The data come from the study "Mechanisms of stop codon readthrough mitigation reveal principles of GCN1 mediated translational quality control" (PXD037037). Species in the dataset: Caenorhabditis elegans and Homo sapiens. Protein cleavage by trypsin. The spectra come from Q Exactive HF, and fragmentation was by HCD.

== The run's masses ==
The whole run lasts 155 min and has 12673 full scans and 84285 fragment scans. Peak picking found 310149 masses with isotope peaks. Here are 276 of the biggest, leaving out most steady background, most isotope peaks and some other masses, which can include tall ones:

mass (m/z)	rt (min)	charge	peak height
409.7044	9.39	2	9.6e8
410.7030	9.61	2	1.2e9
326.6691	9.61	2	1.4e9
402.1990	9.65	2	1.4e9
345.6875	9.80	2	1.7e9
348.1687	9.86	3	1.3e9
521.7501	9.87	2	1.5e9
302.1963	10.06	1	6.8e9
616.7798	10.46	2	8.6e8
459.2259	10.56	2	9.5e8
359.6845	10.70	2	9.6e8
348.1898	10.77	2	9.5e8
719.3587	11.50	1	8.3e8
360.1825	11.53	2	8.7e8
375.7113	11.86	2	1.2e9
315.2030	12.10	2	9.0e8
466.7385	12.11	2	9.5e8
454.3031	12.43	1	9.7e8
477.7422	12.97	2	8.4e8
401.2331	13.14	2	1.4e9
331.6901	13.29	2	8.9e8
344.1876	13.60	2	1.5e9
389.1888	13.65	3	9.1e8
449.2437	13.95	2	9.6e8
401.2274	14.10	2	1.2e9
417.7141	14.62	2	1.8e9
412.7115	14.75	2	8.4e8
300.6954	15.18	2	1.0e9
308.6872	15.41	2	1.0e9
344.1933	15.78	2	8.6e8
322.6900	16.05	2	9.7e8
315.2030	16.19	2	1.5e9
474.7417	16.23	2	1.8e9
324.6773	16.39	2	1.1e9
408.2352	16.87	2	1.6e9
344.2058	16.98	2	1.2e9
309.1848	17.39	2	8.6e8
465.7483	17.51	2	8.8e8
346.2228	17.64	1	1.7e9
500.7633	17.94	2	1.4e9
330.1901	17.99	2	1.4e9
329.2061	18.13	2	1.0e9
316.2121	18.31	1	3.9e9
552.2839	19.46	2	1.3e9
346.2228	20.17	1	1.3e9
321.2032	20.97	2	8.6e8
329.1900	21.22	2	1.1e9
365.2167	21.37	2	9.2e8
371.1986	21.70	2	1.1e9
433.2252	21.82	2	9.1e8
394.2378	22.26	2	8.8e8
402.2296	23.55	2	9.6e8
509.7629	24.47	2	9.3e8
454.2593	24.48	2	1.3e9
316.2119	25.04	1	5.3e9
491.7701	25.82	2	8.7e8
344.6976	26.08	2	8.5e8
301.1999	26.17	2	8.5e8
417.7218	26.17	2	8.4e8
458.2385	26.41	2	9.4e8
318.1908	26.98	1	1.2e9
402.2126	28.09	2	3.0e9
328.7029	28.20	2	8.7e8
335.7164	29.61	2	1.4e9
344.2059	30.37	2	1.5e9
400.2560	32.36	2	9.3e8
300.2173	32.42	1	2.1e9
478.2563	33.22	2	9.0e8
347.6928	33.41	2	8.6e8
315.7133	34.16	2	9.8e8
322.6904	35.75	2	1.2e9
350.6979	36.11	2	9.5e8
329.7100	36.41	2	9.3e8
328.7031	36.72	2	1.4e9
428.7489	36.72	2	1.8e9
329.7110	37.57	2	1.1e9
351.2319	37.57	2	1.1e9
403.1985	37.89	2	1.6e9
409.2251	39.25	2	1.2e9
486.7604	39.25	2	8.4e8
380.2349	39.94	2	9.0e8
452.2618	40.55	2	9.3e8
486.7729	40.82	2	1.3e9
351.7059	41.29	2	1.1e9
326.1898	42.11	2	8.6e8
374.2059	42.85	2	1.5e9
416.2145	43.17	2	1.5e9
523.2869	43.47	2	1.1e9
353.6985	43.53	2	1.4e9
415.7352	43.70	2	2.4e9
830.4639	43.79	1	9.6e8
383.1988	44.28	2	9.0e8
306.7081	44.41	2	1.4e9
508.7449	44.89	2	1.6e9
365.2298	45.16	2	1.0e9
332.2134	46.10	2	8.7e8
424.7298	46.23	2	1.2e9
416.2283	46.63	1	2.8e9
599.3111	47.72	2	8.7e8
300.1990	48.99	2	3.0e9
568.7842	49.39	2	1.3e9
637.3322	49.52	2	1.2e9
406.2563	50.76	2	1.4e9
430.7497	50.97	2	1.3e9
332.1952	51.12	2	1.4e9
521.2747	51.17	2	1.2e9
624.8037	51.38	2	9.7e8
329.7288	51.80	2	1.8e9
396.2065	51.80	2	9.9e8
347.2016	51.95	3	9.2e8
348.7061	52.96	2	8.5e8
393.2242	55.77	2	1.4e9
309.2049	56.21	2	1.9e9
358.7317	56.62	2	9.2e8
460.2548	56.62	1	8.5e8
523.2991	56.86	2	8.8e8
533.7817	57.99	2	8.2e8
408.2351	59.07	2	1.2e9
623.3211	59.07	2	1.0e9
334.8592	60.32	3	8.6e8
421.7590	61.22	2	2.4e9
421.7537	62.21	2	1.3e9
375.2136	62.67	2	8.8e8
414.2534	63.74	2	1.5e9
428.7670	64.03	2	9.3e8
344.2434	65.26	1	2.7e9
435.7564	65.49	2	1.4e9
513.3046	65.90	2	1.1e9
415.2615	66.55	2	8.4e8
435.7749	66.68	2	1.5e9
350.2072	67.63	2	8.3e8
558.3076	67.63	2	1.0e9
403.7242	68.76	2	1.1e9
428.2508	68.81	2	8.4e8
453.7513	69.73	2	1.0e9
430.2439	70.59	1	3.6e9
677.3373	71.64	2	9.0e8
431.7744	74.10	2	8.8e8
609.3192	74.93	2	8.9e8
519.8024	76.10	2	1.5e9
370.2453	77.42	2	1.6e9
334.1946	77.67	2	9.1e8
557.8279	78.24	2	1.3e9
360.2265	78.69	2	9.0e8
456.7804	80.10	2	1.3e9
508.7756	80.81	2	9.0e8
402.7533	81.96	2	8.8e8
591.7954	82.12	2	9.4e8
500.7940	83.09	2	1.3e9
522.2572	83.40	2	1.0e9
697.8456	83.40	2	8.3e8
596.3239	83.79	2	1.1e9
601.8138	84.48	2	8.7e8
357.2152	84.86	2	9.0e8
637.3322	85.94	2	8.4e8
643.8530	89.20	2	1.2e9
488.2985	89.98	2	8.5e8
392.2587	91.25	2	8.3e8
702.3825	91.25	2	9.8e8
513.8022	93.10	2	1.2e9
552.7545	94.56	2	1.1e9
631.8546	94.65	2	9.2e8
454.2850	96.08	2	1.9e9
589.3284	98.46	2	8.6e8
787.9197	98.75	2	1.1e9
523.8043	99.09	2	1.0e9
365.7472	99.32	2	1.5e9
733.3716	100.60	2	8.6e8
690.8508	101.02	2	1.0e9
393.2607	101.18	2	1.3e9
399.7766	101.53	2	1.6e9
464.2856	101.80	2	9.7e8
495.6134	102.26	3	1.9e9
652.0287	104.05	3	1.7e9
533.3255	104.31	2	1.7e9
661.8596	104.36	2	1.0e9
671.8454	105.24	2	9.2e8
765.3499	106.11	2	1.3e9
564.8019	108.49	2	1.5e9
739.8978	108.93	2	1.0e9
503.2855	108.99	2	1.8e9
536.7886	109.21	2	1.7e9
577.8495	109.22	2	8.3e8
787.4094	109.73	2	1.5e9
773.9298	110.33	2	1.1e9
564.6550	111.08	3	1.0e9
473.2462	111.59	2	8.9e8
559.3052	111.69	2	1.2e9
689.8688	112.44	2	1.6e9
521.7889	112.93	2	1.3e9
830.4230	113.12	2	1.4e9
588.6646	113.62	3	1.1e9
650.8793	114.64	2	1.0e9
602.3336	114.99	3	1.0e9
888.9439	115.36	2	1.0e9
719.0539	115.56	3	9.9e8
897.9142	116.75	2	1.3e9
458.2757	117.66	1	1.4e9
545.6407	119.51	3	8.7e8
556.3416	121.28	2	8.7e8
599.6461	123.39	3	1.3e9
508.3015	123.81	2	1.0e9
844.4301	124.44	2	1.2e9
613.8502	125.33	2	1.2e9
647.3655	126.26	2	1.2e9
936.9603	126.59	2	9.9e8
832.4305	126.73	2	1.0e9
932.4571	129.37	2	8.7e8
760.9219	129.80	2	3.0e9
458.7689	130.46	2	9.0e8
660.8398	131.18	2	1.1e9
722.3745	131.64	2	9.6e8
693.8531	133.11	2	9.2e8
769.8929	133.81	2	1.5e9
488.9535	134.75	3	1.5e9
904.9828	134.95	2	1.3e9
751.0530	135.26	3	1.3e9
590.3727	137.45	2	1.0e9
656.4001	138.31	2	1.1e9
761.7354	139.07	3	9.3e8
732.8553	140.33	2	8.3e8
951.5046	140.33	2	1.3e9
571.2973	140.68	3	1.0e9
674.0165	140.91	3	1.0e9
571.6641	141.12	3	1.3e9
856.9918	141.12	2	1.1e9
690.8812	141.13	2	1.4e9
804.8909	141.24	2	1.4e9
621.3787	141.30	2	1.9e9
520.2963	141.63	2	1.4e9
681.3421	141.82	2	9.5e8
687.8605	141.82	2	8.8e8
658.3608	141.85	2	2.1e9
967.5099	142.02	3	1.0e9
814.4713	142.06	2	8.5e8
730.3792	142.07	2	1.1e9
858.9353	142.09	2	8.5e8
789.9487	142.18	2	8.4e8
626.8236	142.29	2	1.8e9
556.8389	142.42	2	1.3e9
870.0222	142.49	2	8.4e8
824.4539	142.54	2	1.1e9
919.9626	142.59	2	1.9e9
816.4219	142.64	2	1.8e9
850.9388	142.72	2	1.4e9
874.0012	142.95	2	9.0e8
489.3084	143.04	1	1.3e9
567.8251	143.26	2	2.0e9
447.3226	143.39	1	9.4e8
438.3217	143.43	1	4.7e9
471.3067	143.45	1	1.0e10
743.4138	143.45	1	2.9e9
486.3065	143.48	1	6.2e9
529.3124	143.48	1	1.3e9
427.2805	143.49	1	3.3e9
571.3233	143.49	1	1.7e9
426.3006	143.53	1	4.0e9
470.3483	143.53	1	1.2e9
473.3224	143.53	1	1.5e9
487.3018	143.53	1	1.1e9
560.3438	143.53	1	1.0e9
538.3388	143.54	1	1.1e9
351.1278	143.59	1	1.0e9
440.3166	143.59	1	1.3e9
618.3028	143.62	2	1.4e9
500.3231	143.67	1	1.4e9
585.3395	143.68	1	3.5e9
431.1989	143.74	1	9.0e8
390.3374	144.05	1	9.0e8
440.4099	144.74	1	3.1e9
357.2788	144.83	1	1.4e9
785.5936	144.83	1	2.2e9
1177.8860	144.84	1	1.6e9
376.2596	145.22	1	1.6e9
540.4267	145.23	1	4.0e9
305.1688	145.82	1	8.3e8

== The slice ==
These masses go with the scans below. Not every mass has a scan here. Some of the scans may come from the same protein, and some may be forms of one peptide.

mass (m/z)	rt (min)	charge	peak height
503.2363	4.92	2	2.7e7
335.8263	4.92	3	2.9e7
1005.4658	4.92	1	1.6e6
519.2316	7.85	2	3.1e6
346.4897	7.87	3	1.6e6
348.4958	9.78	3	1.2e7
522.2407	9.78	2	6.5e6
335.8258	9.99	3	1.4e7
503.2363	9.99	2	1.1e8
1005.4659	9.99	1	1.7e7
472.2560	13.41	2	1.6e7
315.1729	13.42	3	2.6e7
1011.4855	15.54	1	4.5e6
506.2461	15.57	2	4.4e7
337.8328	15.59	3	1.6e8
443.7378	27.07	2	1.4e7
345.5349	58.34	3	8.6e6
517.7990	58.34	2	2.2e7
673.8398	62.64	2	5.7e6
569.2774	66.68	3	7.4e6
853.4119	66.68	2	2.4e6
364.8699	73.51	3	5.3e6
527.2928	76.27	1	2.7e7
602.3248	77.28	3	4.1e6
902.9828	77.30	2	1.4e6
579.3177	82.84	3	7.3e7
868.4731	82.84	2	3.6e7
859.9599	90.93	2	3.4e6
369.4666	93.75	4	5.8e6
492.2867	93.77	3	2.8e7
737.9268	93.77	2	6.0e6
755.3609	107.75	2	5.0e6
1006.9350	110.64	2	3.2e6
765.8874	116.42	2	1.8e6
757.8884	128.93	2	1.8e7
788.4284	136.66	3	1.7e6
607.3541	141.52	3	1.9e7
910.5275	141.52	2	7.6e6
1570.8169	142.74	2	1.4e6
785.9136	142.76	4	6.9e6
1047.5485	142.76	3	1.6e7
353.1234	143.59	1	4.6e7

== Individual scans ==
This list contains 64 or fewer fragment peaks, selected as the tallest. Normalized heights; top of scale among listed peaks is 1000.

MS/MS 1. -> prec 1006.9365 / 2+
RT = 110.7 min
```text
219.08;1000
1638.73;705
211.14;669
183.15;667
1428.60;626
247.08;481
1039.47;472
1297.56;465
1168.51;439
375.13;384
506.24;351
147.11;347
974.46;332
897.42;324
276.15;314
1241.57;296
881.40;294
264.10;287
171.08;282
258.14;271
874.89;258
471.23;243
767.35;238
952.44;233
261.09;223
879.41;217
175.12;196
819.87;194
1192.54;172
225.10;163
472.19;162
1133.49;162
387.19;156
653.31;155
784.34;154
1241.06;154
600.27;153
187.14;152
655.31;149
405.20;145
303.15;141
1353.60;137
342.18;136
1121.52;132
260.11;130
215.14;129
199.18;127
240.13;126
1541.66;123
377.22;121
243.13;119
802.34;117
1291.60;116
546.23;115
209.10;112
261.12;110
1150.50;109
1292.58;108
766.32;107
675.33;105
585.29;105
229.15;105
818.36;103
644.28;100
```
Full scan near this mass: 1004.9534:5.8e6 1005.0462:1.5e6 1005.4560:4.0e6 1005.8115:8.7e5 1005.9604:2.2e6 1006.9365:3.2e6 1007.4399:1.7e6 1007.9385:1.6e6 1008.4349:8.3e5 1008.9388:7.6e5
Leading candidate: DMQPLMEESANNFTEEK [almost certain]
Protein: Protein NDRG3 (ndrr-1, Q9U283)
Annotation: a2 at 219.08, y14 at 1638.73, internal PL at 211.14, internal PL-CO at 183.15, y12 at 1428.60, b2 at 247.08, y9 at 1039.47, y11 at 1297.56, y10 at 1168.51, b3 at 375.13, y4 at 506.24, y1 at 147.11, y2 at 276.15, y7 at 881.40, y2-H2O at 258.14, y15-H2O++ at 874.89, internal PLME at 471.23, y6 at 767.35, y8 at 952.44, internal ME at 261.09, y14++ at 819.87, b4 at 472.19, y3-H2O at 387.19, y5 at 653.31, internal PLMEE at 600.27, y3 at 405.20, internal PLM at 342.18, internal MQ at 260.11, y13 at 1541.66, y10-H2O at 1150.50

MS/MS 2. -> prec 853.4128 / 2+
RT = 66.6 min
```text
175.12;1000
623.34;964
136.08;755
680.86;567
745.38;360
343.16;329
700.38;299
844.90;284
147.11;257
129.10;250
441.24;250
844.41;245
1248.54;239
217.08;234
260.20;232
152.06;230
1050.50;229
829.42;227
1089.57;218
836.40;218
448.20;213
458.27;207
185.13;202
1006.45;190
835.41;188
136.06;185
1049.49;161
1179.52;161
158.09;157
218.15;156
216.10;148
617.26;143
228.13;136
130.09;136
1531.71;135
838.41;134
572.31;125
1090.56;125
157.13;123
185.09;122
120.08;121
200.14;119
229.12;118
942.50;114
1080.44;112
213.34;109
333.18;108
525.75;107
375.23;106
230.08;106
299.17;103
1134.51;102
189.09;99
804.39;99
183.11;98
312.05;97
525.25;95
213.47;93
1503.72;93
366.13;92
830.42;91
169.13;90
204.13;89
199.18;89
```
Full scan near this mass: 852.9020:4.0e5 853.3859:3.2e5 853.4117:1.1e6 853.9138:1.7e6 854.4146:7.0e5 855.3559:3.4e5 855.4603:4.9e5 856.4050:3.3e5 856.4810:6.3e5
Leading candidate: SEEDRFLEQNPSVR [almost certain]
Protein: Strictosidine synthase conserved region domain-containing protein (CELE_T12G3.4, Q22437)
Annotation: y1 at 175.12, y10++ at 623.34, y11++ at 680.86, y12++ at 745.38, y6 at 700.38, p-NH3++ at 844.90, y4-NH3 at 441.24, p-H2O++ at 844.41, b10 at 1248.54, b2 at 217.08, y7 at 829.42, y9 at 1089.57, y4 at 458.27, b8 at 1006.45, y1-NH3 at 158.09, b5 at 617.26, b13 at 1531.71, y5 at 572.31, internal PS at 185.09, F immonium at 120.08, y8 at 942.50, b9 at 1134.51, a2 at 189.09, a13 at 1503.72

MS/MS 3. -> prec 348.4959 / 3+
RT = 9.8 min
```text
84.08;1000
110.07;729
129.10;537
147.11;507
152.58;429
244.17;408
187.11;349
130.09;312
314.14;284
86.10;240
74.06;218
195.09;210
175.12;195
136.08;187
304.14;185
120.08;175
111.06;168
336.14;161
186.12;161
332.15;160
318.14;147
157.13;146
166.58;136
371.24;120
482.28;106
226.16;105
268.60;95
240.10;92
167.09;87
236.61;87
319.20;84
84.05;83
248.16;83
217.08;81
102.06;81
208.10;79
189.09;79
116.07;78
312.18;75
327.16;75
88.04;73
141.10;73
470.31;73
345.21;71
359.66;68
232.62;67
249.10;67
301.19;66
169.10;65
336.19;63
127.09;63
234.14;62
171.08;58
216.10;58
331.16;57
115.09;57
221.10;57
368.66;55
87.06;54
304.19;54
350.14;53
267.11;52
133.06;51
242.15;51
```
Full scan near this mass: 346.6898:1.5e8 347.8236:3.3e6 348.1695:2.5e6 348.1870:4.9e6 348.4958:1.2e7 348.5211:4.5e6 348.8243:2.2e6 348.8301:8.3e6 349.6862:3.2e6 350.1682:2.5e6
Leading candidate: HGHM(diox)GFTPK [highly likely]
Protein: Large ribosomal subunit protein uL3 (rpl-3, P50880)
Annotation: K-NH3 immonium at 84.08, H immonium at 110.07, y1-H2O at 129.10, y1 at 147.11, y2 at 244.17, y1-NH3 at 130.09, b3-H2O at 314.14, y1++ at 74.06, b2 at 195.09, F immonium at 120.08, b3 at 332.15, b3++ at 166.58, y2-H2O at 226.16, a2 at 167.09, y3 at 345.21, b6++ at 350.14

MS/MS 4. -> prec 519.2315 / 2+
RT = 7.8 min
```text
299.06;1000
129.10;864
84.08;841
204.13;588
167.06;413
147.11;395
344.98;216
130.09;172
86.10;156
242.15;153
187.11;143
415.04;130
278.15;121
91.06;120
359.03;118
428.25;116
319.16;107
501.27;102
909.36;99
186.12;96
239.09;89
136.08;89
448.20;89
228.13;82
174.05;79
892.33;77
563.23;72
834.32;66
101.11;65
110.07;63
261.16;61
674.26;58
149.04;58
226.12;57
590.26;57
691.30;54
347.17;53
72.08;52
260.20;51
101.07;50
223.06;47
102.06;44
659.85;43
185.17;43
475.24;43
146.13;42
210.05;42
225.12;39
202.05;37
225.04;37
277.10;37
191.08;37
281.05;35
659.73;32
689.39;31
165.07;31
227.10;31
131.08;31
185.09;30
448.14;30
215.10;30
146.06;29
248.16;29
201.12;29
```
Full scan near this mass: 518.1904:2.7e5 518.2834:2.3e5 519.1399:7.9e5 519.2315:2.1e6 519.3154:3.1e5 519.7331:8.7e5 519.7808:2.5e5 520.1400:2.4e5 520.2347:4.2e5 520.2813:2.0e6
Leading candidate: KW(diox)QDEDGK [highly likely]
Protein: Large ribosomal subunit protein uL3 (rpl-3, P50880) (or a close relative)
Annotation: y1-H2O at 129.10, K-NH3 immonium at 84.08, y2 at 204.13, y1 at 147.11, y1-NH3 at 130.09, y2-NH3 at 187.11, y3 at 319.16, y7 at 909.36, y2-H2O at 186.12, y4 at 448.20, y7-NH3 at 892.33, y5 at 563.23, b6 at 834.32, a1 at 101.11, y6-NH3 at 674.26, b4 at 590.26, y6 at 691.30, b2 at 347.17, Q immonium at 101.07, E immonium at 102.06

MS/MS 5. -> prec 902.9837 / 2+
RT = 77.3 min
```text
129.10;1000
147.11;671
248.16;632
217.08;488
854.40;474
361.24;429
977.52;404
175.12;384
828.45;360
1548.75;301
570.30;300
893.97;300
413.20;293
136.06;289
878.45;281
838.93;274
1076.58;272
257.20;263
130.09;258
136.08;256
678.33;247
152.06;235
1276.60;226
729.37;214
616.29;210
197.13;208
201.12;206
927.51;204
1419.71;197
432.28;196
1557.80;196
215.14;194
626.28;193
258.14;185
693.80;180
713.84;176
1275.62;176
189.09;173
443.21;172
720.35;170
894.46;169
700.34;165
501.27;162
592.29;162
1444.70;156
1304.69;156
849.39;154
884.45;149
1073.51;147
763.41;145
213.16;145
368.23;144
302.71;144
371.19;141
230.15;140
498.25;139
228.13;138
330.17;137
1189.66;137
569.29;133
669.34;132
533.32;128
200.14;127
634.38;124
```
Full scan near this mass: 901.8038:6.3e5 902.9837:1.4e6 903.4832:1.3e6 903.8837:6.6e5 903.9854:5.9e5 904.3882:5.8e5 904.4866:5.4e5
Leading candidate: KKEDDLVVDETTALTK [almost certain]
Protein: Zinc transporter ZIP3 (zipt-2.4, P91348)
Annotation: y1-H2O at 129.10, y1 at 147.11, y2 at 248.16, y3 at 361.24, y9 at 977.52, b7 at 828.45, y14 at 1548.75, p-H2O++ at 893.97, y8 at 878.45, y15++ at 838.93, y10 at 1076.58, b2 at 257.20, y1-NH3 at 130.09, b12-H2O++ at 678.33, b6 at 729.37, b5 at 616.29, internal LT-H2O at 197.13, b8 at 927.51, y13 at 1419.71, y4 at 432.28, b14 at 1557.80, internal LT at 215.14, internal KE at 258.14, b13-H2O++ at 713.84, internal DDLV at 443.21, p-NH3++ at 894.46, b4 at 501.27, b13 at 1444.70, y12 at 1304.69, y7 at 763.41, internal LV at 213.16, b3-H2O at 368.23, y2-H2O at 230.15, y11 at 1189.66, y5 at 533.32, y6 at 634.38

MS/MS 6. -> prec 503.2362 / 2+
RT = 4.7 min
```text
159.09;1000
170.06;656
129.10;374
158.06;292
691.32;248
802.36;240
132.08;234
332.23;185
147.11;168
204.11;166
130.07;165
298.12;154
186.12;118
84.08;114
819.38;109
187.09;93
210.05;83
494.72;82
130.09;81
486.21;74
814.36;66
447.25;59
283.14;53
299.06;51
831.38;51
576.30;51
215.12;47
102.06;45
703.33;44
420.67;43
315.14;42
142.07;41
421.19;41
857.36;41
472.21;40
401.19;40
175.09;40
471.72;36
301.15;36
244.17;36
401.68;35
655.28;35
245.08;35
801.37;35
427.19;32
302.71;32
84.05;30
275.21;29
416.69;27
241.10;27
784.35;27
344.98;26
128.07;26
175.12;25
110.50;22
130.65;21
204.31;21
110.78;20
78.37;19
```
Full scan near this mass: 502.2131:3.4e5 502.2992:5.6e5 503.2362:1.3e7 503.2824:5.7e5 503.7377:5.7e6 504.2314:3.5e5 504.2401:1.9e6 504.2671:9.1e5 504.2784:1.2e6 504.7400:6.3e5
Leading candidate: WQDEDGKK [almost certain]
Protein: Large ribosomal subunit protein uL3 (rpl-3, P50880) (or a close relative)
Annotation: W immonium at 159.09, y1-H2O at 129.10, y6 at 691.32, y7-NH3 at 802.36, y3 at 332.23, y1 at 147.11, b2-NH3 at 298.12, internal GK at 186.12, K-NH3 immonium at 84.08, y7 at 819.38, p-NH3++ at 494.72, y1-NH3 at 130.09, y4 at 447.25, y5 at 576.30, E immonium at 102.06, b2 at 315.14, y7-H2O++ at 401.19, internal DGK at 301.15, y7-NH3++ at 401.68, internal DE at 245.08, y7-H2O at 801.37, E-H2O immonium at 84.05, y2 at 275.21

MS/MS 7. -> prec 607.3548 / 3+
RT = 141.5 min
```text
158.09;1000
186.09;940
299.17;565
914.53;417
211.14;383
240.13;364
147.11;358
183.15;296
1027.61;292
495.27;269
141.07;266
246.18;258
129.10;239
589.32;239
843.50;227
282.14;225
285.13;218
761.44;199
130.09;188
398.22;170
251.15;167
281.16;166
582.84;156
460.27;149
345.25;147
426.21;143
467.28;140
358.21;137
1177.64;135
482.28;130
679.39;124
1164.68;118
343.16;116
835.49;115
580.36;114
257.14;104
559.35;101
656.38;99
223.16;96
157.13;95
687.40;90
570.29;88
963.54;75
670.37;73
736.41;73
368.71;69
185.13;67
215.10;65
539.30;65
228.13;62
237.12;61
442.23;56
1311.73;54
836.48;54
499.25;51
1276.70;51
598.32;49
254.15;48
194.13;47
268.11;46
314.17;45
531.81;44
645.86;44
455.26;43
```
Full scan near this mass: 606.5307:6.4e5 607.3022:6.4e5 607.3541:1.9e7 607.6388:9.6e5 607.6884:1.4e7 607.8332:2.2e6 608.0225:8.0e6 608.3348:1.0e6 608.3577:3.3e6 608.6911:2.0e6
Leading candidate: NALPLFHLAGVQVDVVK [almost certain]
Protein: Uncharacterized protein F52C9.3 (F52C9.3, Q10123)
Annotation: a2 at 158.09, b2 at 186.09, b3 at 299.17, y9 at 914.53, internal LP at 211.14, y1 at 147.11, internal LP-CO at 183.15, y10 at 1027.61, internal PLFH at 495.27, y2 at 246.18, y1-H2O at 129.10, y8 at 843.50, b3-NH3 at 282.14, y14++ at 761.44, y1-NH3 at 130.09, internal LFH at 398.22, internal HL at 251.15, b3-H2O at 281.16, y11++ at 582.84, y4 at 460.27, y3 at 345.25, internal PLF at 358.21, internal PLFHLA at 679.39, y11 at 1164.68, internal QVD at 343.16, y5 at 559.35, b6 at 656.38, internal HL-CO at 223.16, internal AL-CO at 157.13, y6 at 687.40, y6-NH3 at 670.37, internal AL at 185.13, internal VD at 215.10, internal VQ at 228.13, internal VQVD at 442.23, internal VDV at 314.17

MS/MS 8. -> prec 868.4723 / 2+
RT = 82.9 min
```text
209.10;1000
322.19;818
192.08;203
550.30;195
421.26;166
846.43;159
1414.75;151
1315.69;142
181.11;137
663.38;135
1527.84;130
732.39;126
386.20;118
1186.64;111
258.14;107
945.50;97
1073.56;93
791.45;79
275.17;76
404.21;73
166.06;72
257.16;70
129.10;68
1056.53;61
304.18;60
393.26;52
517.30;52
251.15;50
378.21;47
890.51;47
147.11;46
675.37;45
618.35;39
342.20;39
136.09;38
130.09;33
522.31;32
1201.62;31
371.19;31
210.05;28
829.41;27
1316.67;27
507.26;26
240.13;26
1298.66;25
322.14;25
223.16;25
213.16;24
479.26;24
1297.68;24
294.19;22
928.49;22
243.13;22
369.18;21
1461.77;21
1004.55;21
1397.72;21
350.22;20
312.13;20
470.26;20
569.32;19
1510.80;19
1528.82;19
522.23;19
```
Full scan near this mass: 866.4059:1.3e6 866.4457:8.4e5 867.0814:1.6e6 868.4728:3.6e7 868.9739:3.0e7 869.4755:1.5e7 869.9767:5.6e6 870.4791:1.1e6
Leading candidate: AHLVEIQVNGGTIEQK [almost certain]
Protein: Large ribosomal subunit protein uL3 (rpl-3, P50880)
Annotation: b2 at 209.10, b3 at 322.19, b5 at 550.30, b4 at 421.26, y8 at 846.43, y13 at 1414.75, y12 at 1315.69, a2 at 181.11, b6 at 663.38, y14 at 1527.84, y7 at 732.39, y3-H2O at 386.20, y11 at 1186.64, y2-NH3 at 258.14, y9 at 945.50, y10 at 1073.56, b7 at 791.45, y2 at 275.17, y3 at 404.21, y2-H2O at 257.16, y1-H2O at 129.10, y10-NH3 at 1056.53, b3-H2O at 304.18, a4 at 393.26, y4 at 517.30, internal HL at 251.15, b8 at 890.51, y1 at 147.11, y6 at 675.37, y5 at 618.35, internal LVE at 342.20, y1-NH3 at 130.09, a5 at 522.31, internal EIQ at 371.19, y8-NH3 at 829.41, y12-NH3 at 1298.66, internal HL-CO at 223.16, internal LV at 213.16, internal HLVE at 479.26, y12-H2O at 1297.68, a3 at 294.19, internal EI at 243.13, b14 at 1461.77, b9 at 1004.55, y13-NH3 at 1397.72, internal HLV at 350.22, internal VEIQ at 470.26

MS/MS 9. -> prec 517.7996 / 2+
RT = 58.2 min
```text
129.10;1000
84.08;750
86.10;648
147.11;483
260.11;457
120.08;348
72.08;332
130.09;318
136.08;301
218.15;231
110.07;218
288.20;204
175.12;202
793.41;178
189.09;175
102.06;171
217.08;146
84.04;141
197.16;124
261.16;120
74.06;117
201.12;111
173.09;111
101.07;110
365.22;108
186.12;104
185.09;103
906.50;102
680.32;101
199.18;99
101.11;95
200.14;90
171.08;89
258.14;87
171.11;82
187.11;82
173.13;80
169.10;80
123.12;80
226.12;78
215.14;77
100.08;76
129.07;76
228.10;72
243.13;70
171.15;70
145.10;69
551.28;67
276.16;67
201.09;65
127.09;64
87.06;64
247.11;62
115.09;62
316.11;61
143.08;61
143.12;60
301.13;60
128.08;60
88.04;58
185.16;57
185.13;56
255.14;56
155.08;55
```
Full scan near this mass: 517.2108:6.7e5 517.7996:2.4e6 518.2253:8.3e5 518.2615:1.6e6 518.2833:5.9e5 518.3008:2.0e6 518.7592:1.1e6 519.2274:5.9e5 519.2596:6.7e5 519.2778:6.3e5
Leading candidate: KLIEADFAK [almost certain]
Protein: Large ribosomal subunit protein uL3 (rpl-3, P50880)
Annotation: y1-H2O at 129.10, K-NH3 immonium at 84.08, L/I immonium at 86.10, y1 at 147.11, F immonium at 120.08, y1-NH3 at 130.09, y2 at 218.15, y7 at 793.41, E immonium at 102.06, E-H2O immonium at 84.04, y2-NH3 at 201.12, y3 at 365.22, y8 at 906.50, y6 at 680.32, a1 at 101.11, y2-H2O at 200.14, y5 at 551.28, internal EAD at 316.11, D immonium at 88.04

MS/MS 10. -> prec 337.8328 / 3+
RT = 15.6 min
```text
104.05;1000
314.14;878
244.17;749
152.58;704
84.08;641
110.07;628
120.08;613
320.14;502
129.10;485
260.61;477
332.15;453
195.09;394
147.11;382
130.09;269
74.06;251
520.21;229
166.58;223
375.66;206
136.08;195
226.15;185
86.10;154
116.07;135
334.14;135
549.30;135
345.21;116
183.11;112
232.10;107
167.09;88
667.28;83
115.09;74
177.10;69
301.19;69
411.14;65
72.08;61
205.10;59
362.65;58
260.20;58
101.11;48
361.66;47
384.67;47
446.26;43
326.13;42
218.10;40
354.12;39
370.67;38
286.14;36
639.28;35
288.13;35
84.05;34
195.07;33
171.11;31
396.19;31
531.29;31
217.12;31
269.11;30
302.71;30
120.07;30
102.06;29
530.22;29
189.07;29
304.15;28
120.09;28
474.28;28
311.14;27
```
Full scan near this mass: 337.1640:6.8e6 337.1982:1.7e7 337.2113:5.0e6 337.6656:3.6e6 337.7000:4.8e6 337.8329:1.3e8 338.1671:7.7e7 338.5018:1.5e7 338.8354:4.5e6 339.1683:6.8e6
Compared with scan 3, this peptide measures about 31.99 Da lighter. Shared peaks include scan 3's b2, b3, b3++, y1, y1++, y2 and y3. Moved by the same mass, divided by the ion's charge: that scan's b6++ to 334.14.
Leading candidate: HGHMGFTPK [almost certain]
Protein: Large ribosomal subunit protein uL3 (rpl-3, P50880)
Annotation: M immonium at 104.05, b3-H2O at 314.14, y2 at 244.17, K-NH3 immonium at 84.08, H immonium at 110.07, F immonium at 120.08, y1-H2O at 129.10, b5++ at 260.61, b3 at 332.15, b2 at 195.09, y1 at 147.11, y1-NH3 at 130.09, y1++ at 74.06, b5 at 520.21, b3++ at 166.58, b7-H2O++ at 375.66, y2-H2O at 226.15, b6++ at 334.14, y5 at 549.30, y3 at 345.21, b4++ at 232.10, a2 at 167.09, b6 at 667.28, internal GF-CO at 177.10, internal GF at 205.10, K immonium at 101.11, b7++ at 384.67, internal GHM at 326.13, a6 at 639.28, y5-H2O at 531.29, internal MG at 189.07, a3 at 304.15

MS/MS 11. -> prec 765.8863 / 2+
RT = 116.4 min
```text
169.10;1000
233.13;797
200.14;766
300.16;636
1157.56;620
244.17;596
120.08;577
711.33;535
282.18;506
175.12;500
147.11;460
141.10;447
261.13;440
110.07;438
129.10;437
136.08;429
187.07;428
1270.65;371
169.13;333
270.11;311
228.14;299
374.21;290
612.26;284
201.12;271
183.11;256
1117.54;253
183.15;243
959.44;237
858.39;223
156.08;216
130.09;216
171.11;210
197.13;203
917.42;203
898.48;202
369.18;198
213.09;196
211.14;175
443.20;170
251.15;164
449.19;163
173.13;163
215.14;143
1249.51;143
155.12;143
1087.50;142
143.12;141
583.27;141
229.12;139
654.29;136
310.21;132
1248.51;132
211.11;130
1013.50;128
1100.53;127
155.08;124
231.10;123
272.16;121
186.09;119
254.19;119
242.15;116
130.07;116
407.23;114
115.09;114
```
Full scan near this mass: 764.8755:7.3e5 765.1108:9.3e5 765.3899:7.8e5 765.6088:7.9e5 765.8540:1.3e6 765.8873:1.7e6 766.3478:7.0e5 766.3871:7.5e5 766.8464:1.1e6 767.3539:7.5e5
Leading candidate: M(ox)LLGSDVNYYIAR [almost certain]
Protein: Strictosidine synthase conserved region domain-containing protein (CELE_T12G3.4, Q22437)
Annotation: a2 at 233.13, y10 at 1157.56, y1 at 175.12, b2 at 261.13, Y immonium at 136.08, y11 at 1270.65, b3 at 374.21, b2-CH4SO at 197.13, y7 at 898.48, b3-CH4SO at 310.21, y8 at 1013.50

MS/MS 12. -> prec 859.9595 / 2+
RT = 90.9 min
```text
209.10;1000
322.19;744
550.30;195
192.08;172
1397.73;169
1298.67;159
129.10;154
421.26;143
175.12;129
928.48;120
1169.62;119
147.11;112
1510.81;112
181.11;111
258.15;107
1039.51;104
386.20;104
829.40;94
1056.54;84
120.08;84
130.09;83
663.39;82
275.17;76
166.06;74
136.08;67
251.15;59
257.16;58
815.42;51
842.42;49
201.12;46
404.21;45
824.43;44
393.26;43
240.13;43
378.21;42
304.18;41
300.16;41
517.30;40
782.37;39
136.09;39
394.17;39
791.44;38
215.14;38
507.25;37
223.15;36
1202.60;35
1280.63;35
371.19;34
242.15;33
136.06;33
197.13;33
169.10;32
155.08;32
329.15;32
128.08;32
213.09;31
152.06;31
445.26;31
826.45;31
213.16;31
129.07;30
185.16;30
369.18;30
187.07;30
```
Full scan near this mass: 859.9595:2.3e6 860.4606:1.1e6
Against scan 8, the neutral mass is about 17.03 Da lighter. Shared peaks include scan 8's b4, b5, b6, b7, y1, y2, y3 and y4. Moved by the same mass: scan 8's y8 to 829.40, y9 to 928.48, y10 to 1056.54, y11 to 1169.62, y12 to 1298.67.
Leading candidate: AHLVEIQVN(-nh3)GGTIEQK [more likely than not]
Protein: Large ribosomal subunit protein uL3 (rpl-3, P50880), if the peptide is right
Annotation: b2 at 209.10, b3 at 322.19, b5 at 550.30, y13 at 1397.73, y12 at 1298.67, y1-H2O at 129.10, b4 at 421.26, y9 at 928.48, y11 at 1169.62, y1 at 147.11, y14 at 1510.81, a2 at 181.11, y2-NH3 at 258.15, y10-NH3 at 1039.51, y3-H2O at 386.20, y8 at 829.40, y10 at 1056.54, y1-NH3 at 130.09, b6 at 663.39, y2 at 275.17, internal HL at 251.15, y2-H2O at 257.16, y3 at 404.21, y15++ at 824.43, a4 at 393.26, b3-H2O at 304.18, y4 at 517.30, b7 at 791.44, internal TI at 215.14, internal HL-CO at 223.15, b12 at 1202.60, y12-H2O at 1280.63, internal EIQ at 371.19, internal IQ at 242.15, internal TI-H2O at 197.13, internal LV at 213.16, internal LV-CO at 185.16

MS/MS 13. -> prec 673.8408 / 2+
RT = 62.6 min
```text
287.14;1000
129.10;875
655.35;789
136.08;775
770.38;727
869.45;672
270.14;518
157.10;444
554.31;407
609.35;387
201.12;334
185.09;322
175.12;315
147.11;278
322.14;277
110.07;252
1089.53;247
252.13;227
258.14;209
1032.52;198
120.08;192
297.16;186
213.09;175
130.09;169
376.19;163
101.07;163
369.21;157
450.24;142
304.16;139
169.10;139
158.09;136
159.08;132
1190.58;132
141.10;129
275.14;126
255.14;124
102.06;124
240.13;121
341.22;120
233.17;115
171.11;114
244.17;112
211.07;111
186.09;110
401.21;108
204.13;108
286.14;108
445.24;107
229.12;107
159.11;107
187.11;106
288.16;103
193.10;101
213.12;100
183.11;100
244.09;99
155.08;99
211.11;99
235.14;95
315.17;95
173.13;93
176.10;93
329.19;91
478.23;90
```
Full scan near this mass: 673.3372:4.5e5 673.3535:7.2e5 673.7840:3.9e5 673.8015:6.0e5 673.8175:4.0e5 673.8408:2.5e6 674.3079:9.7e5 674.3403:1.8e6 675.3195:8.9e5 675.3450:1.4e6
Leading candidate: GVTGYVDTPQGPR [almost certain]
Protein: Large ribosomal subunit protein uL3 (rpl-3, P50880)
Annotation: a2 at 129.10, y6 at 655.35, Y immonium at 136.08, y7 at 770.38, y8 at 869.45, b2 at 157.10, y5 at 554.31, internal VT at 201.12, y1 at 175.12, internal TGY at 322.14, y10 at 1089.53, b3 at 258.14, y9 at 1032.52, b4-H2O at 297.16, Q immonium at 101.07, a5 at 450.24, y1-NH3 at 158.09, internal TG at 159.08, y11 at 1190.58, y2-NH3 at 255.14, b3-H2O at 240.13, internal QG at 186.09, internal VT-H2O at 183.11, internal GP at 155.08, b4 at 315.17, internal VT-CO at 173.13, y3 at 329.19, b5 at 478.23

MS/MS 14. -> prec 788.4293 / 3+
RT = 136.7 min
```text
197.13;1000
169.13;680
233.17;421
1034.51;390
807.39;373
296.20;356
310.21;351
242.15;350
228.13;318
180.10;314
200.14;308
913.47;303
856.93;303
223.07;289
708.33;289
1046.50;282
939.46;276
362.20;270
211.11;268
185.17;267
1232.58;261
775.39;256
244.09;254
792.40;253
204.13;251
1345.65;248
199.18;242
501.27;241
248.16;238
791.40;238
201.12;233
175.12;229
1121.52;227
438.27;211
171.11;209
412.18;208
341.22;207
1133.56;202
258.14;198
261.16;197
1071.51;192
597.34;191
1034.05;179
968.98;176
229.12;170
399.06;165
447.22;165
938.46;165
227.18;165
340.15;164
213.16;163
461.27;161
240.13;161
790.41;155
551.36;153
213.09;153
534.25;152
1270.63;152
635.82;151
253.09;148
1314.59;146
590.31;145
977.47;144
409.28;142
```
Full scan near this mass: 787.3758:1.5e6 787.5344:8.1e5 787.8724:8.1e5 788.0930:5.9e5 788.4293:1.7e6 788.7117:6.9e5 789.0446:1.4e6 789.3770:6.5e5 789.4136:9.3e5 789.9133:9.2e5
Leading candidate: VPVLQLVGAGSAHVEDTVEVNTK via the M+1 peak [almost certain]
Protein: Protein NDRG3 (ndrr-1, Q9U283)
Annotation: b2 at 197.13, a2 at 169.13, y9 at 1034.51, y16++ at 807.39, b3 at 296.20, internal PVL at 310.21, internal VGA at 228.13, y18++ at 913.47, y17++ at 856.93, y3 at 362.20, y2 at 248.16, internal PVLQ at 438.27, internal VLQ at 341.22, y10 at 1133.56, y20++ at 1034.05, y19-NH3++ at 968.98, y4 at 461.27, internal PVLQL at 551.36, y11 at 1270.63, y11++ at 635.82, y5 at 590.31, b4 at 409.28

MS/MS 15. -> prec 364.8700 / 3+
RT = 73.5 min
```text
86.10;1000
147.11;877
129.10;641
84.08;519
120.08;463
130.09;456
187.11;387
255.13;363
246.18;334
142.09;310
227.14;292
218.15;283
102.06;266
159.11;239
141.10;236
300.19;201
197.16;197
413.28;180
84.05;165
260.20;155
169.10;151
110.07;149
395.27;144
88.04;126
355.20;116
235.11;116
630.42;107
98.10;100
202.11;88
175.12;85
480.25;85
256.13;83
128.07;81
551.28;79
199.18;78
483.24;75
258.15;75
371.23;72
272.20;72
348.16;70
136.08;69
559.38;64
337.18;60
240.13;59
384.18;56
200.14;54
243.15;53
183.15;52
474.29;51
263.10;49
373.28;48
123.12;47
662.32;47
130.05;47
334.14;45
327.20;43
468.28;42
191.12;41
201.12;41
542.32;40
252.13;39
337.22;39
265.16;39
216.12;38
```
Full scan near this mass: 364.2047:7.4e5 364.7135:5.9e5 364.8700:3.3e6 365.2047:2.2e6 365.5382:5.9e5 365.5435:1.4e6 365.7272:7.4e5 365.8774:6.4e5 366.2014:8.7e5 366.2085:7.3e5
Relative to scan 9, this peptide measures about 58.00 Da heavier. Shared peaks include scan 9's y1, y2 and y5.
Leading candidate: K(cm)LIEADFAK [more likely than not]
Protein: Large ribosomal subunit protein uL3 (rpl-3, P50880), if the peptide is right
Annotation: L/I immonium at 86.10, y1 at 147.11, y1-H2O at 129.10, K-NH3 immonium at 84.08, F immonium at 120.08, y1-NH3 at 130.09, b2-NH3++ at 142.09, y2 at 218.15, E immonium at 102.06, a1 at 159.11, b2 at 300.19, b3 at 413.28, E-H2O immonium at 84.05, b3-H2O at 395.27, D immonium at 88.04, internal DF-CO at 235.11, y4 at 480.25, y5 at 551.28, a2 at 272.20, y2-H2O at 200.14, internal DF at 263.10, y6-H2O at 662.32, internal ADF at 334.14, y2-NH3 at 201.12, b4 at 542.32

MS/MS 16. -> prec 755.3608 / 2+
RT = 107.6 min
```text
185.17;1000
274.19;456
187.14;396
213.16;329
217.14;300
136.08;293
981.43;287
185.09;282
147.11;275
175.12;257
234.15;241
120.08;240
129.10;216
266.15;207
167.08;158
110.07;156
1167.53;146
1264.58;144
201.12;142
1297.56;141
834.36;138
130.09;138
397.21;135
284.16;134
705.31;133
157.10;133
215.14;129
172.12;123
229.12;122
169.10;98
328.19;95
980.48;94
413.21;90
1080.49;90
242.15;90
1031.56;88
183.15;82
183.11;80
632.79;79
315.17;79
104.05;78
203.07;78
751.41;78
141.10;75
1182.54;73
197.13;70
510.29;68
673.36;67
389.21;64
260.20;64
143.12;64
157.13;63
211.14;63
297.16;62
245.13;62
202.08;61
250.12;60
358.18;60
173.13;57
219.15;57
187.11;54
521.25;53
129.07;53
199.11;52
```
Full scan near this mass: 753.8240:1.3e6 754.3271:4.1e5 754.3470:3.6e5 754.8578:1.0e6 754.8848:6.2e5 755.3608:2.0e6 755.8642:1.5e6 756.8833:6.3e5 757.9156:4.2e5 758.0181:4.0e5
Leading candidate: MLPSVFENSDDVR via the M+1 peak [almost certain]
Protein: Uncharacterized protein F52C9.3 (F52C9.3, Q10123)
Annotation: y2 at 274.19, a2 at 217.14, y8 at 981.43, y1 at 175.12, F immonium at 120.08, internal PSV-H2O at 266.15, y10 at 1167.53, y11 at 1264.58, y7 at 834.36, internal PSV at 284.16, y6 at 705.31, y9 at 1080.49, y11++ at 632.79, M immonium at 104.05, y3 at 389.21, b2 at 245.13

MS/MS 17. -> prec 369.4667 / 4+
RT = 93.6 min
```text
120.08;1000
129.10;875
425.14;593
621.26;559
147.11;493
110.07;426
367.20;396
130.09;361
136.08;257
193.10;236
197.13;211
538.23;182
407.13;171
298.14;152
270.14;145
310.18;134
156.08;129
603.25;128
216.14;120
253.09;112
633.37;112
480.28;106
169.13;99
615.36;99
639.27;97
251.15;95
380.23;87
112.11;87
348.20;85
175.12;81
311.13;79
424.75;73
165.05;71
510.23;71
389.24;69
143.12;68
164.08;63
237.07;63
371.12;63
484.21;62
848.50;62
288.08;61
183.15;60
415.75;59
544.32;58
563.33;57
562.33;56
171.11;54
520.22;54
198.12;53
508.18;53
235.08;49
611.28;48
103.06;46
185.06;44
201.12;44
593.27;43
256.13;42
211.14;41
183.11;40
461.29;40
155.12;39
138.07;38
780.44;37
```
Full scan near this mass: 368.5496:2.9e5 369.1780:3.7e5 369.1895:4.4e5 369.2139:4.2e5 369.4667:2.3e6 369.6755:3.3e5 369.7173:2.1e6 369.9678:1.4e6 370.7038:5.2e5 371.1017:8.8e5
Leading candidate: SKPIHLTAFLGYK [almost certain]
Protein: Large ribosomal subunit protein uL3 (rpl-3, P50880)
Annotation: F immonium at 120.08, y1-H2O at 129.10, y1 at 147.11, H immonium at 110.07, y3 at 367.20, y1-NH3 at 130.09, Y immonium at 136.08, y2 at 310.18, b2 at 216.14, internal PIHLTA at 633.37, y4 at 480.28, b7-H2O++ at 380.23, internal PIH at 348.20, b8++ at 424.75, b7++ at 389.24, b8 at 848.50, b8-H2O++ at 415.75, b5 at 563.33, internal PIHLT at 562.33, b2-H2O at 198.12, internal PIHL at 461.29

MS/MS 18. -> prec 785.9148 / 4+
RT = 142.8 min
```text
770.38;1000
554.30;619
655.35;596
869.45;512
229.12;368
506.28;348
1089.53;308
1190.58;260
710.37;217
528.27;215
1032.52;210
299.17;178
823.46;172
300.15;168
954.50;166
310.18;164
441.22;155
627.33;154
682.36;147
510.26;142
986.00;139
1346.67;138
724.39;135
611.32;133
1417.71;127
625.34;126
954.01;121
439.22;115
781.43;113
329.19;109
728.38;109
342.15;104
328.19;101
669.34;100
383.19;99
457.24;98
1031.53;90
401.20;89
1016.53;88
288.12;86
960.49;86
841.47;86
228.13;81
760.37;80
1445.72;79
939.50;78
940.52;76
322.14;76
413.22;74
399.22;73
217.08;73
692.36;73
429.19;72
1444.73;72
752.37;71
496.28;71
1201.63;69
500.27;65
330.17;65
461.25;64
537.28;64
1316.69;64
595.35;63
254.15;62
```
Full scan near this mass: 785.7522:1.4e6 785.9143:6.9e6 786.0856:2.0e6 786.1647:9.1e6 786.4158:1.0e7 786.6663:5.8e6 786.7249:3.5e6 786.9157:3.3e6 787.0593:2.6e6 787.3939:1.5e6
Against scan 13, this peptide measures about 1793.96 Da heavier. Recurring here: that scan's y3, y5, y6, y7, y8, y9, y10 and y11.
Leading candidate: EVVEAVTIVETPPM(ox)VIAGVTGYVDTPQGPR [almost certain]
Protein: Large ribosomal subunit protein uL3 (rpl-3, P50880)
Annotation: y7 at 770.38, y5 at 554.30, y6 at 655.35, y8 at 869.45, b2 at 229.12, y10 at 1089.53, y11 at 1190.58, b7-H2O at 710.37, b5 at 528.27, y9 at 1032.52, b8-H2O at 823.46, internal VEA at 300.15, y19-CH4SO++ isotope at 954.50, b3-H2O at 310.18, internal PPM(ox)V at 441.22, b6 at 627.33, b5-H2O at 510.26, y19++ at 986.00, y13 at 1346.67, y14 at 1417.71, internal PPM(ox)VIA at 625.34, y19-CH4SO++ at 954.01, b4-H2O at 439.22, y3 at 329.19, b7 at 728.38, internal PPM(ox) at 342.15, b3 at 328.19, internal EAVT at 401.20, b8 at 841.47, internal AGV at 228.13, internal TGY at 322.14, internal VVEA at 399.22, internal DT at 217.08, y7-H2O at 752.37, a5 at 500.27, internal VET at 330.17, y5-NH3 at 537.28

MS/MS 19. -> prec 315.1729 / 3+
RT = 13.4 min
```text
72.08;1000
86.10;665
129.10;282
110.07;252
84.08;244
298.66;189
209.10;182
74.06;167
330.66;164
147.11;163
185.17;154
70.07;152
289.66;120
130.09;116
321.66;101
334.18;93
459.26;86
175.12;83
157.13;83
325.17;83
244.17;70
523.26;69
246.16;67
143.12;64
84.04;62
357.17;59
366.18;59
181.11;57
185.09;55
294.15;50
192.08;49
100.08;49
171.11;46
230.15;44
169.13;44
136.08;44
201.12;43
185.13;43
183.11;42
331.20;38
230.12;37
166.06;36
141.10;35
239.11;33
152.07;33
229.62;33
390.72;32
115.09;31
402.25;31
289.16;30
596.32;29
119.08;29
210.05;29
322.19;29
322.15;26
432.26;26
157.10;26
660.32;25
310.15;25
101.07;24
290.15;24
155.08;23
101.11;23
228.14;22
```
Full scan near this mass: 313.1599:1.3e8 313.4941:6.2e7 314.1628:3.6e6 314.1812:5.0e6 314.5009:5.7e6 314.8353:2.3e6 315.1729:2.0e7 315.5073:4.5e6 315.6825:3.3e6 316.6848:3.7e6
Leading candidate: VIAHTQM(ox)K [almost certain]
Protein: Large ribosomal subunit protein uL3 (rpl-3, P50880)
Annotation: V immonium at 72.08, L/I immonium at 86.10, y1-H2O at 129.10, H immonium at 110.07, K-NH3 immonium at 84.08, y5-CH4SO++ at 298.66, internal AH at 209.10, y1++ at 74.06, y5++ at 330.66, y1 at 147.11, a2 at 185.17, y1-NH3 at 130.09, y5-H2O++ at 321.66, y6-CH4SO++ at 334.18, y4-CH4SO at 459.26, internal IA-CO at 157.13, y4 at 523.26, Q-NH3 immonium at 84.04, y6-H2O++ at 357.17, y6++ at 366.18, internal AH-CO at 181.11, y2 at 294.15, y2-CH4SO at 230.15, internal IA at 185.13, internal TQ at 230.12, internal HT at 239.11, y5-CH4SO at 596.32, internal IAH at 322.19, y5 at 660.32, internal AHT at 310.15, Q immonium at 101.07, K immonium at 101.11

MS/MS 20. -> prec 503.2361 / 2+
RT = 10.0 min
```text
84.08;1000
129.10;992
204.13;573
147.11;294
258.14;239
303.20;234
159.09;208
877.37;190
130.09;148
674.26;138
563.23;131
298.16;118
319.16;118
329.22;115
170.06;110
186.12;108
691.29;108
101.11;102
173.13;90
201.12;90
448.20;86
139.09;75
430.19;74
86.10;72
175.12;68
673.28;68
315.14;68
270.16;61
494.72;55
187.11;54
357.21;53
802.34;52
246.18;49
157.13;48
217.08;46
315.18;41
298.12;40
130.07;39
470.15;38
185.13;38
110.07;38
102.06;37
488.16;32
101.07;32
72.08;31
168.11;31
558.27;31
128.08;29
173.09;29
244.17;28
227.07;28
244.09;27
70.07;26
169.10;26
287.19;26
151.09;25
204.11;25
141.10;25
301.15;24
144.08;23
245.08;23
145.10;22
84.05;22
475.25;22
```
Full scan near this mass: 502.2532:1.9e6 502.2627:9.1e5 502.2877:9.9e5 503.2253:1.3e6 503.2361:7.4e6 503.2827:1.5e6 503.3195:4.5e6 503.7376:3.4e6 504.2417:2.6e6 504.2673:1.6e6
Relative to scan 4, this peptide measures about 31.99 Da lighter. Shared peaks include that scan's y1, y2, y3, y4, y5 and y6. Shifted by that mass: that scan's b2 to 315.18, b4 to 558.27, b6 to 802.34, y7 to 877.37.
Leading candidate: KWQDEDGK [almost certain]
Protein: Large ribosomal subunit protein uL3 (rpl-3, P50880) (or a close relative)
Annotation: K-NH3 immonium at 84.08, y1-H2O at 129.10, y2 at 204.13, y1 at 147.11, W immonium at 159.09, y7 at 877.37, y1-NH3 at 130.09, y6-NH3 at 674.26, y5 at 563.23, b2-NH3 at 298.16, y3 at 319.16, y2-H2O at 186.12, y6 at 691.29, a1 at 101.11, y4 at 448.20, y4-H2O at 430.19, y6-H2O at 673.28, p-NH3++ at 494.72, y2-NH3 at 187.11, b6 at 802.34, b2 at 315.18, E immonium at 102.06, internal QDED at 488.16, Q immonium at 101.07, b4 at 558.27, a2 at 287.19, y3-H2O at 301.15, E-H2O immonium at 84.05

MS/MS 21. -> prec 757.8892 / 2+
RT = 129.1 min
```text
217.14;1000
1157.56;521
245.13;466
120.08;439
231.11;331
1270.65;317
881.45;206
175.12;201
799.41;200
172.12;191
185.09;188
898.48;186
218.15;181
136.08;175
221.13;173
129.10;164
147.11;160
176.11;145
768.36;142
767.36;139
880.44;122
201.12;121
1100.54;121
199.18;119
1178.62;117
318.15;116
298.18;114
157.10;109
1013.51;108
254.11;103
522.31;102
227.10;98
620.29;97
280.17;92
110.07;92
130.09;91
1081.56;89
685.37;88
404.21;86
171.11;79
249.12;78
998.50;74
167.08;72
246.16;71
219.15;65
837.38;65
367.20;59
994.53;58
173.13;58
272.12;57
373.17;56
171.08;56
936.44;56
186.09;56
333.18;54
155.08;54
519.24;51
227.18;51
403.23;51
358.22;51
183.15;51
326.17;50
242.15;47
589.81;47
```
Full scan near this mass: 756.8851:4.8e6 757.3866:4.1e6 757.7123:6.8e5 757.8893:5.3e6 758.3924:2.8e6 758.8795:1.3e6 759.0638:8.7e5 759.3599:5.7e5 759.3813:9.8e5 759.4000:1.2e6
Compared with scan 11, the neutral mass is about 15.99 Da lighter. The peaks in common include that scan's y1, y7, y8, y10 and y11. Shifted by that mass: that scan's b2 to 245.13, b3 to 358.22.
Leading candidate: MLLGSDVNYYIAR [almost certain]
Protein: Strictosidine synthase conserved region domain-containing protein (CELE_T12G3.4, Q22437)
Annotation: a2 at 217.14, y10 at 1157.56, b2 at 245.13, y11 at 1270.65, y7-NH3 at 881.45, y1 at 175.12, y6 at 799.41, y7 at 898.48, Y immonium at 136.08, y9 at 1100.54, internal LL-CO at 199.18, y8 at 1013.51, y4 at 522.31, y5 at 685.37, internal LG at 171.11, y2 at 246.16, internal LGSD at 373.17, internal LL at 227.18, b3 at 358.22
Probable second peptide in the scan: FTSPSILFTDADAK, 2+, precursor 756.89. Ions: y1 at 147.11, y2 at 218.15, b2 at 249.12, y3 at 333.18, y4 at 404.21, y5 at 519.24, y6 at 620.29, y7 at 767.36, y8 at 880.44

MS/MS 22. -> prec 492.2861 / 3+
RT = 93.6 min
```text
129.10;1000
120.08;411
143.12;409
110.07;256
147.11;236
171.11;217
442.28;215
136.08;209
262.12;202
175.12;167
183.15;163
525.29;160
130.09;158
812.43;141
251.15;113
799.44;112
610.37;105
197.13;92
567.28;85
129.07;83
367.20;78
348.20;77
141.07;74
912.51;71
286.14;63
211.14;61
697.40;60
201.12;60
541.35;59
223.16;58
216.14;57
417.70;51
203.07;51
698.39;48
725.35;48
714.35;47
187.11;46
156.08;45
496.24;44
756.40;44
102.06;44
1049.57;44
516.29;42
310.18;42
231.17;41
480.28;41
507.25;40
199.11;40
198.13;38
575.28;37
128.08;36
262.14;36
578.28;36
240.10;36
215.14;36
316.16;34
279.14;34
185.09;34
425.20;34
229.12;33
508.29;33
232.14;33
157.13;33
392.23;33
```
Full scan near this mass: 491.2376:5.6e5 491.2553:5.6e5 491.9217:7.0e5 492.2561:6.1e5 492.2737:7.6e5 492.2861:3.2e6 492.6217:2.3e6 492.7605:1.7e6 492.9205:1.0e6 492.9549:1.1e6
The same neutral mass as scan 17, in a different charge state and at about the same time. Shared peaks include scan 17's b2, y1, y2, y3 and y4.
Leading candidate: SKPIHLTAFLGYK [almost certain]
Protein: Large ribosomal subunit protein uL3 (rpl-3, P50880)
Annotation: y1-H2O at 129.10, F immonium at 120.08, H immonium at 110.07, y1 at 147.11, Y immonium at 136.08, y9++ at 525.29, y1-NH3 at 130.09, y7 at 799.44, y3 at 367.20, internal PIH at 348.20, y8 at 912.51, b2 at 216.14, y6 at 698.39, y9 at 1049.57, y9-H2O++ at 516.29, y2 at 310.18, y4 at 480.28, b2-NH3 at 199.11, b2-H2O at 198.13

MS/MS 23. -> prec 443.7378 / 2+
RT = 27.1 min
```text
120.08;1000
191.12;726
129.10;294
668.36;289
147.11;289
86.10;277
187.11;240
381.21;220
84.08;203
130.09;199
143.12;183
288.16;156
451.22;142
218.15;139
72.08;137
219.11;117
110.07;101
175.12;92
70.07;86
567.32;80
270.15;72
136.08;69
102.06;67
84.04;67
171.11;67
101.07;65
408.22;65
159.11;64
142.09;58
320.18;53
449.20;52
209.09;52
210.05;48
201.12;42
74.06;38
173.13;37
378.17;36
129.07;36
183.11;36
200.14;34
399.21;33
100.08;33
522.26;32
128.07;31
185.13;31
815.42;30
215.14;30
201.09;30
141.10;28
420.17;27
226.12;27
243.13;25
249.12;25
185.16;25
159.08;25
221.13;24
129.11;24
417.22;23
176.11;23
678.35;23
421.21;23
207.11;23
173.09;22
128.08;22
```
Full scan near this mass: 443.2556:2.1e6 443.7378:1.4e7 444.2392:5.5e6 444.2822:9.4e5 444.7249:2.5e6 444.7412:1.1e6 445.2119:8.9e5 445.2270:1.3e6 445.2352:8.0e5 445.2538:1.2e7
Leading candidate: AFTK(cm)YAK [more likely than not]
Protein: Large ribosomal subunit protein uL3 (rpl-3, P50880), if the peptide is right
Annotation: F immonium at 120.08, a2 at 191.12, y1-H2O at 129.10, y5 at 668.36, y1 at 147.11, y3 at 381.21, K-NH3 immonium at 84.08, y1-NH3 at 130.09, internal TK(cm) at 288.16, internal TK(cm)Y at 451.22, y2 at 218.15, b2 at 219.11, y4 at 567.32, internal TK(cm)-H2O at 270.15, Y immonium at 136.08, y6++ at 408.22, y2-NH3 at 201.12, T immonium at 74.06, y2-H2O at 200.14, y6-H2O++ at 399.21, internal TK(cm)YA at 522.26, y6 at 815.42, internal FT at 249.12, internal FT-CO at 221.13, internal K(cm)YA at 421.21

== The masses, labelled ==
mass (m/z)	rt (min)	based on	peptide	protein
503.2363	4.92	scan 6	WQDEDGKK	rpl-3 (or a close relative)
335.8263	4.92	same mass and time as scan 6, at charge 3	WQDEDGKK	rpl-3 (or a close relative)
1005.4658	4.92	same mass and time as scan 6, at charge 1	WQDEDGKK	rpl-3 (or a close relative)
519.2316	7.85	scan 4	KW(diox)QDEDGK	rpl-3 (or a close relative)
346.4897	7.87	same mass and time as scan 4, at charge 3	KW(diox)QDEDGK	rpl-3 (or a close relative)
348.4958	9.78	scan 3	HGHM(diox)GFTPK	rpl-3
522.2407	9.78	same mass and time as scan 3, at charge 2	HGHM(diox)GFTPK	rpl-3
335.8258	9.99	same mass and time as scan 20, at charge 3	KWQDEDGK	rpl-3 (or a close relative)
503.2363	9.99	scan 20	KWQDEDGK	rpl-3 (or a close relative)
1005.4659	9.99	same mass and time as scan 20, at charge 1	KWQDEDGK	rpl-3 (or a close relative)
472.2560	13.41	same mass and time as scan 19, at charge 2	VIAHTQM(ox)K	rpl-3
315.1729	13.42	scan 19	VIAHTQM(ox)K	rpl-3
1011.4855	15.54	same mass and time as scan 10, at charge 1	HGHMGFTPK	rpl-3
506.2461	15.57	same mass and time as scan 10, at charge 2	HGHMGFTPK	rpl-3
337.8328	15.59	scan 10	HGHMGFTPK	rpl-3
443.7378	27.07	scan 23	AFTK(cm)YAK (uncertain)	rpl-3, if the peptide is right
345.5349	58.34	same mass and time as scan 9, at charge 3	KLIEADFAK	rpl-3
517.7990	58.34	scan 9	KLIEADFAK	rpl-3
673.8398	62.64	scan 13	GVTGYVDTPQGPR	rpl-3
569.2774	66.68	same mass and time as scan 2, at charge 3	SEEDRFLEQNPSVR	Strictosidine synthase conserved region domain-containing protein (Q22437)
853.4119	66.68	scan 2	SEEDRFLEQNPSVR	Strictosidine synthase conserved region domain-containing protein (Q22437)
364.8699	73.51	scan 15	K(cm)LIEADFAK (uncertain)	rpl-3, if the peptide is right
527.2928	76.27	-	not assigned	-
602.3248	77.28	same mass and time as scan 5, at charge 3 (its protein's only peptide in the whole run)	KKEDDLVVDETTALTK	zipt-2.4 (rests on one peptide)
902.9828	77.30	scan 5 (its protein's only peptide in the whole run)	KKEDDLVVDETTALTK	zipt-2.4 (rests on one peptide)
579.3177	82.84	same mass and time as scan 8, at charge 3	AHLVEIQVNGGTIEQK	rpl-3
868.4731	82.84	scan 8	AHLVEIQVNGGTIEQK	rpl-3
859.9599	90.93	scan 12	AHLVEIQVN(-nh3)GGTIEQK (uncertain)	rpl-3, if the peptide is right
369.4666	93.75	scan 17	SKPIHLTAFLGYK	rpl-3
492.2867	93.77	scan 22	SKPIHLTAFLGYK	rpl-3
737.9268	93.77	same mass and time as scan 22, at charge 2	SKPIHLTAFLGYK	rpl-3
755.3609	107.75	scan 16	MLPSVFENSDDVR via the M+1 peak	F52C9.3
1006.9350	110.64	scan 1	DMQPLMEESANNFTEEK	ndrr-1
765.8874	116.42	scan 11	M(ox)LLGSDVNYYIAR	Strictosidine synthase conserved region domain-containing protein (Q22437)
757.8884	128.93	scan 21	MLLGSDVNYYIAR	Strictosidine synthase conserved region domain-containing protein (Q22437)
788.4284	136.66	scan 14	VPVLQLVGAGSAHVEDTVEVNTK via the M+1 peak	ndrr-1
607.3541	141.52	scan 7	NALPLFHLAGVQVDVVK	F52C9.3
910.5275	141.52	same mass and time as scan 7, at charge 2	NALPLFHLAGVQVDVVK	F52C9.3
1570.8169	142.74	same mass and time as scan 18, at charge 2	EVVEAVTIVETPPM(ox)VIAGVTGYVDTPQGPR	rpl-3
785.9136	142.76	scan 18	EVVEAVTIVETPPM(ox)VIAGVTGYVDTPQGPR	rpl-3
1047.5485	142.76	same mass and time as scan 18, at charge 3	EVVEAVTIVETPPM(ox)VIAGVTGYVDTPQGPR	rpl-3
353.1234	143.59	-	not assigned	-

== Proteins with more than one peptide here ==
- Scans 1 and 14: 2 peptides of Protein NDRG3 (ndrr-1, Q9U283). These scans cover residues 12-28 and 251-273 of its 343 residues.
- Scans 2, 11 and 21: 2 peptides of Strictosidine synthase conserved region domain-containing protein (CELE_T12G3.4, Q22437). These scans cover residues 358-371 and 432-444 of its 447 residues.
- Scans 3, 4, 6, 8, 9, 10, 13, 17, 18, 19, 20 and 22: 9 peptides of Large ribosomal subunit protein uL3 (rpl-3, P50880). These scans cover residues 11-19, 38-50, 71-100, 136-152, 162-169 and 178-193 of its 401 residues. 2 of the peptides could also come from a close relative. Scans 12, 15 and 23 may belong here too.
- Scans 7 and 16: 2 peptides of Uncharacterized protein F52C9.3 (F52C9.3, Q10123). These scans cover residues 90-106 and 170-182 of its 439 residues.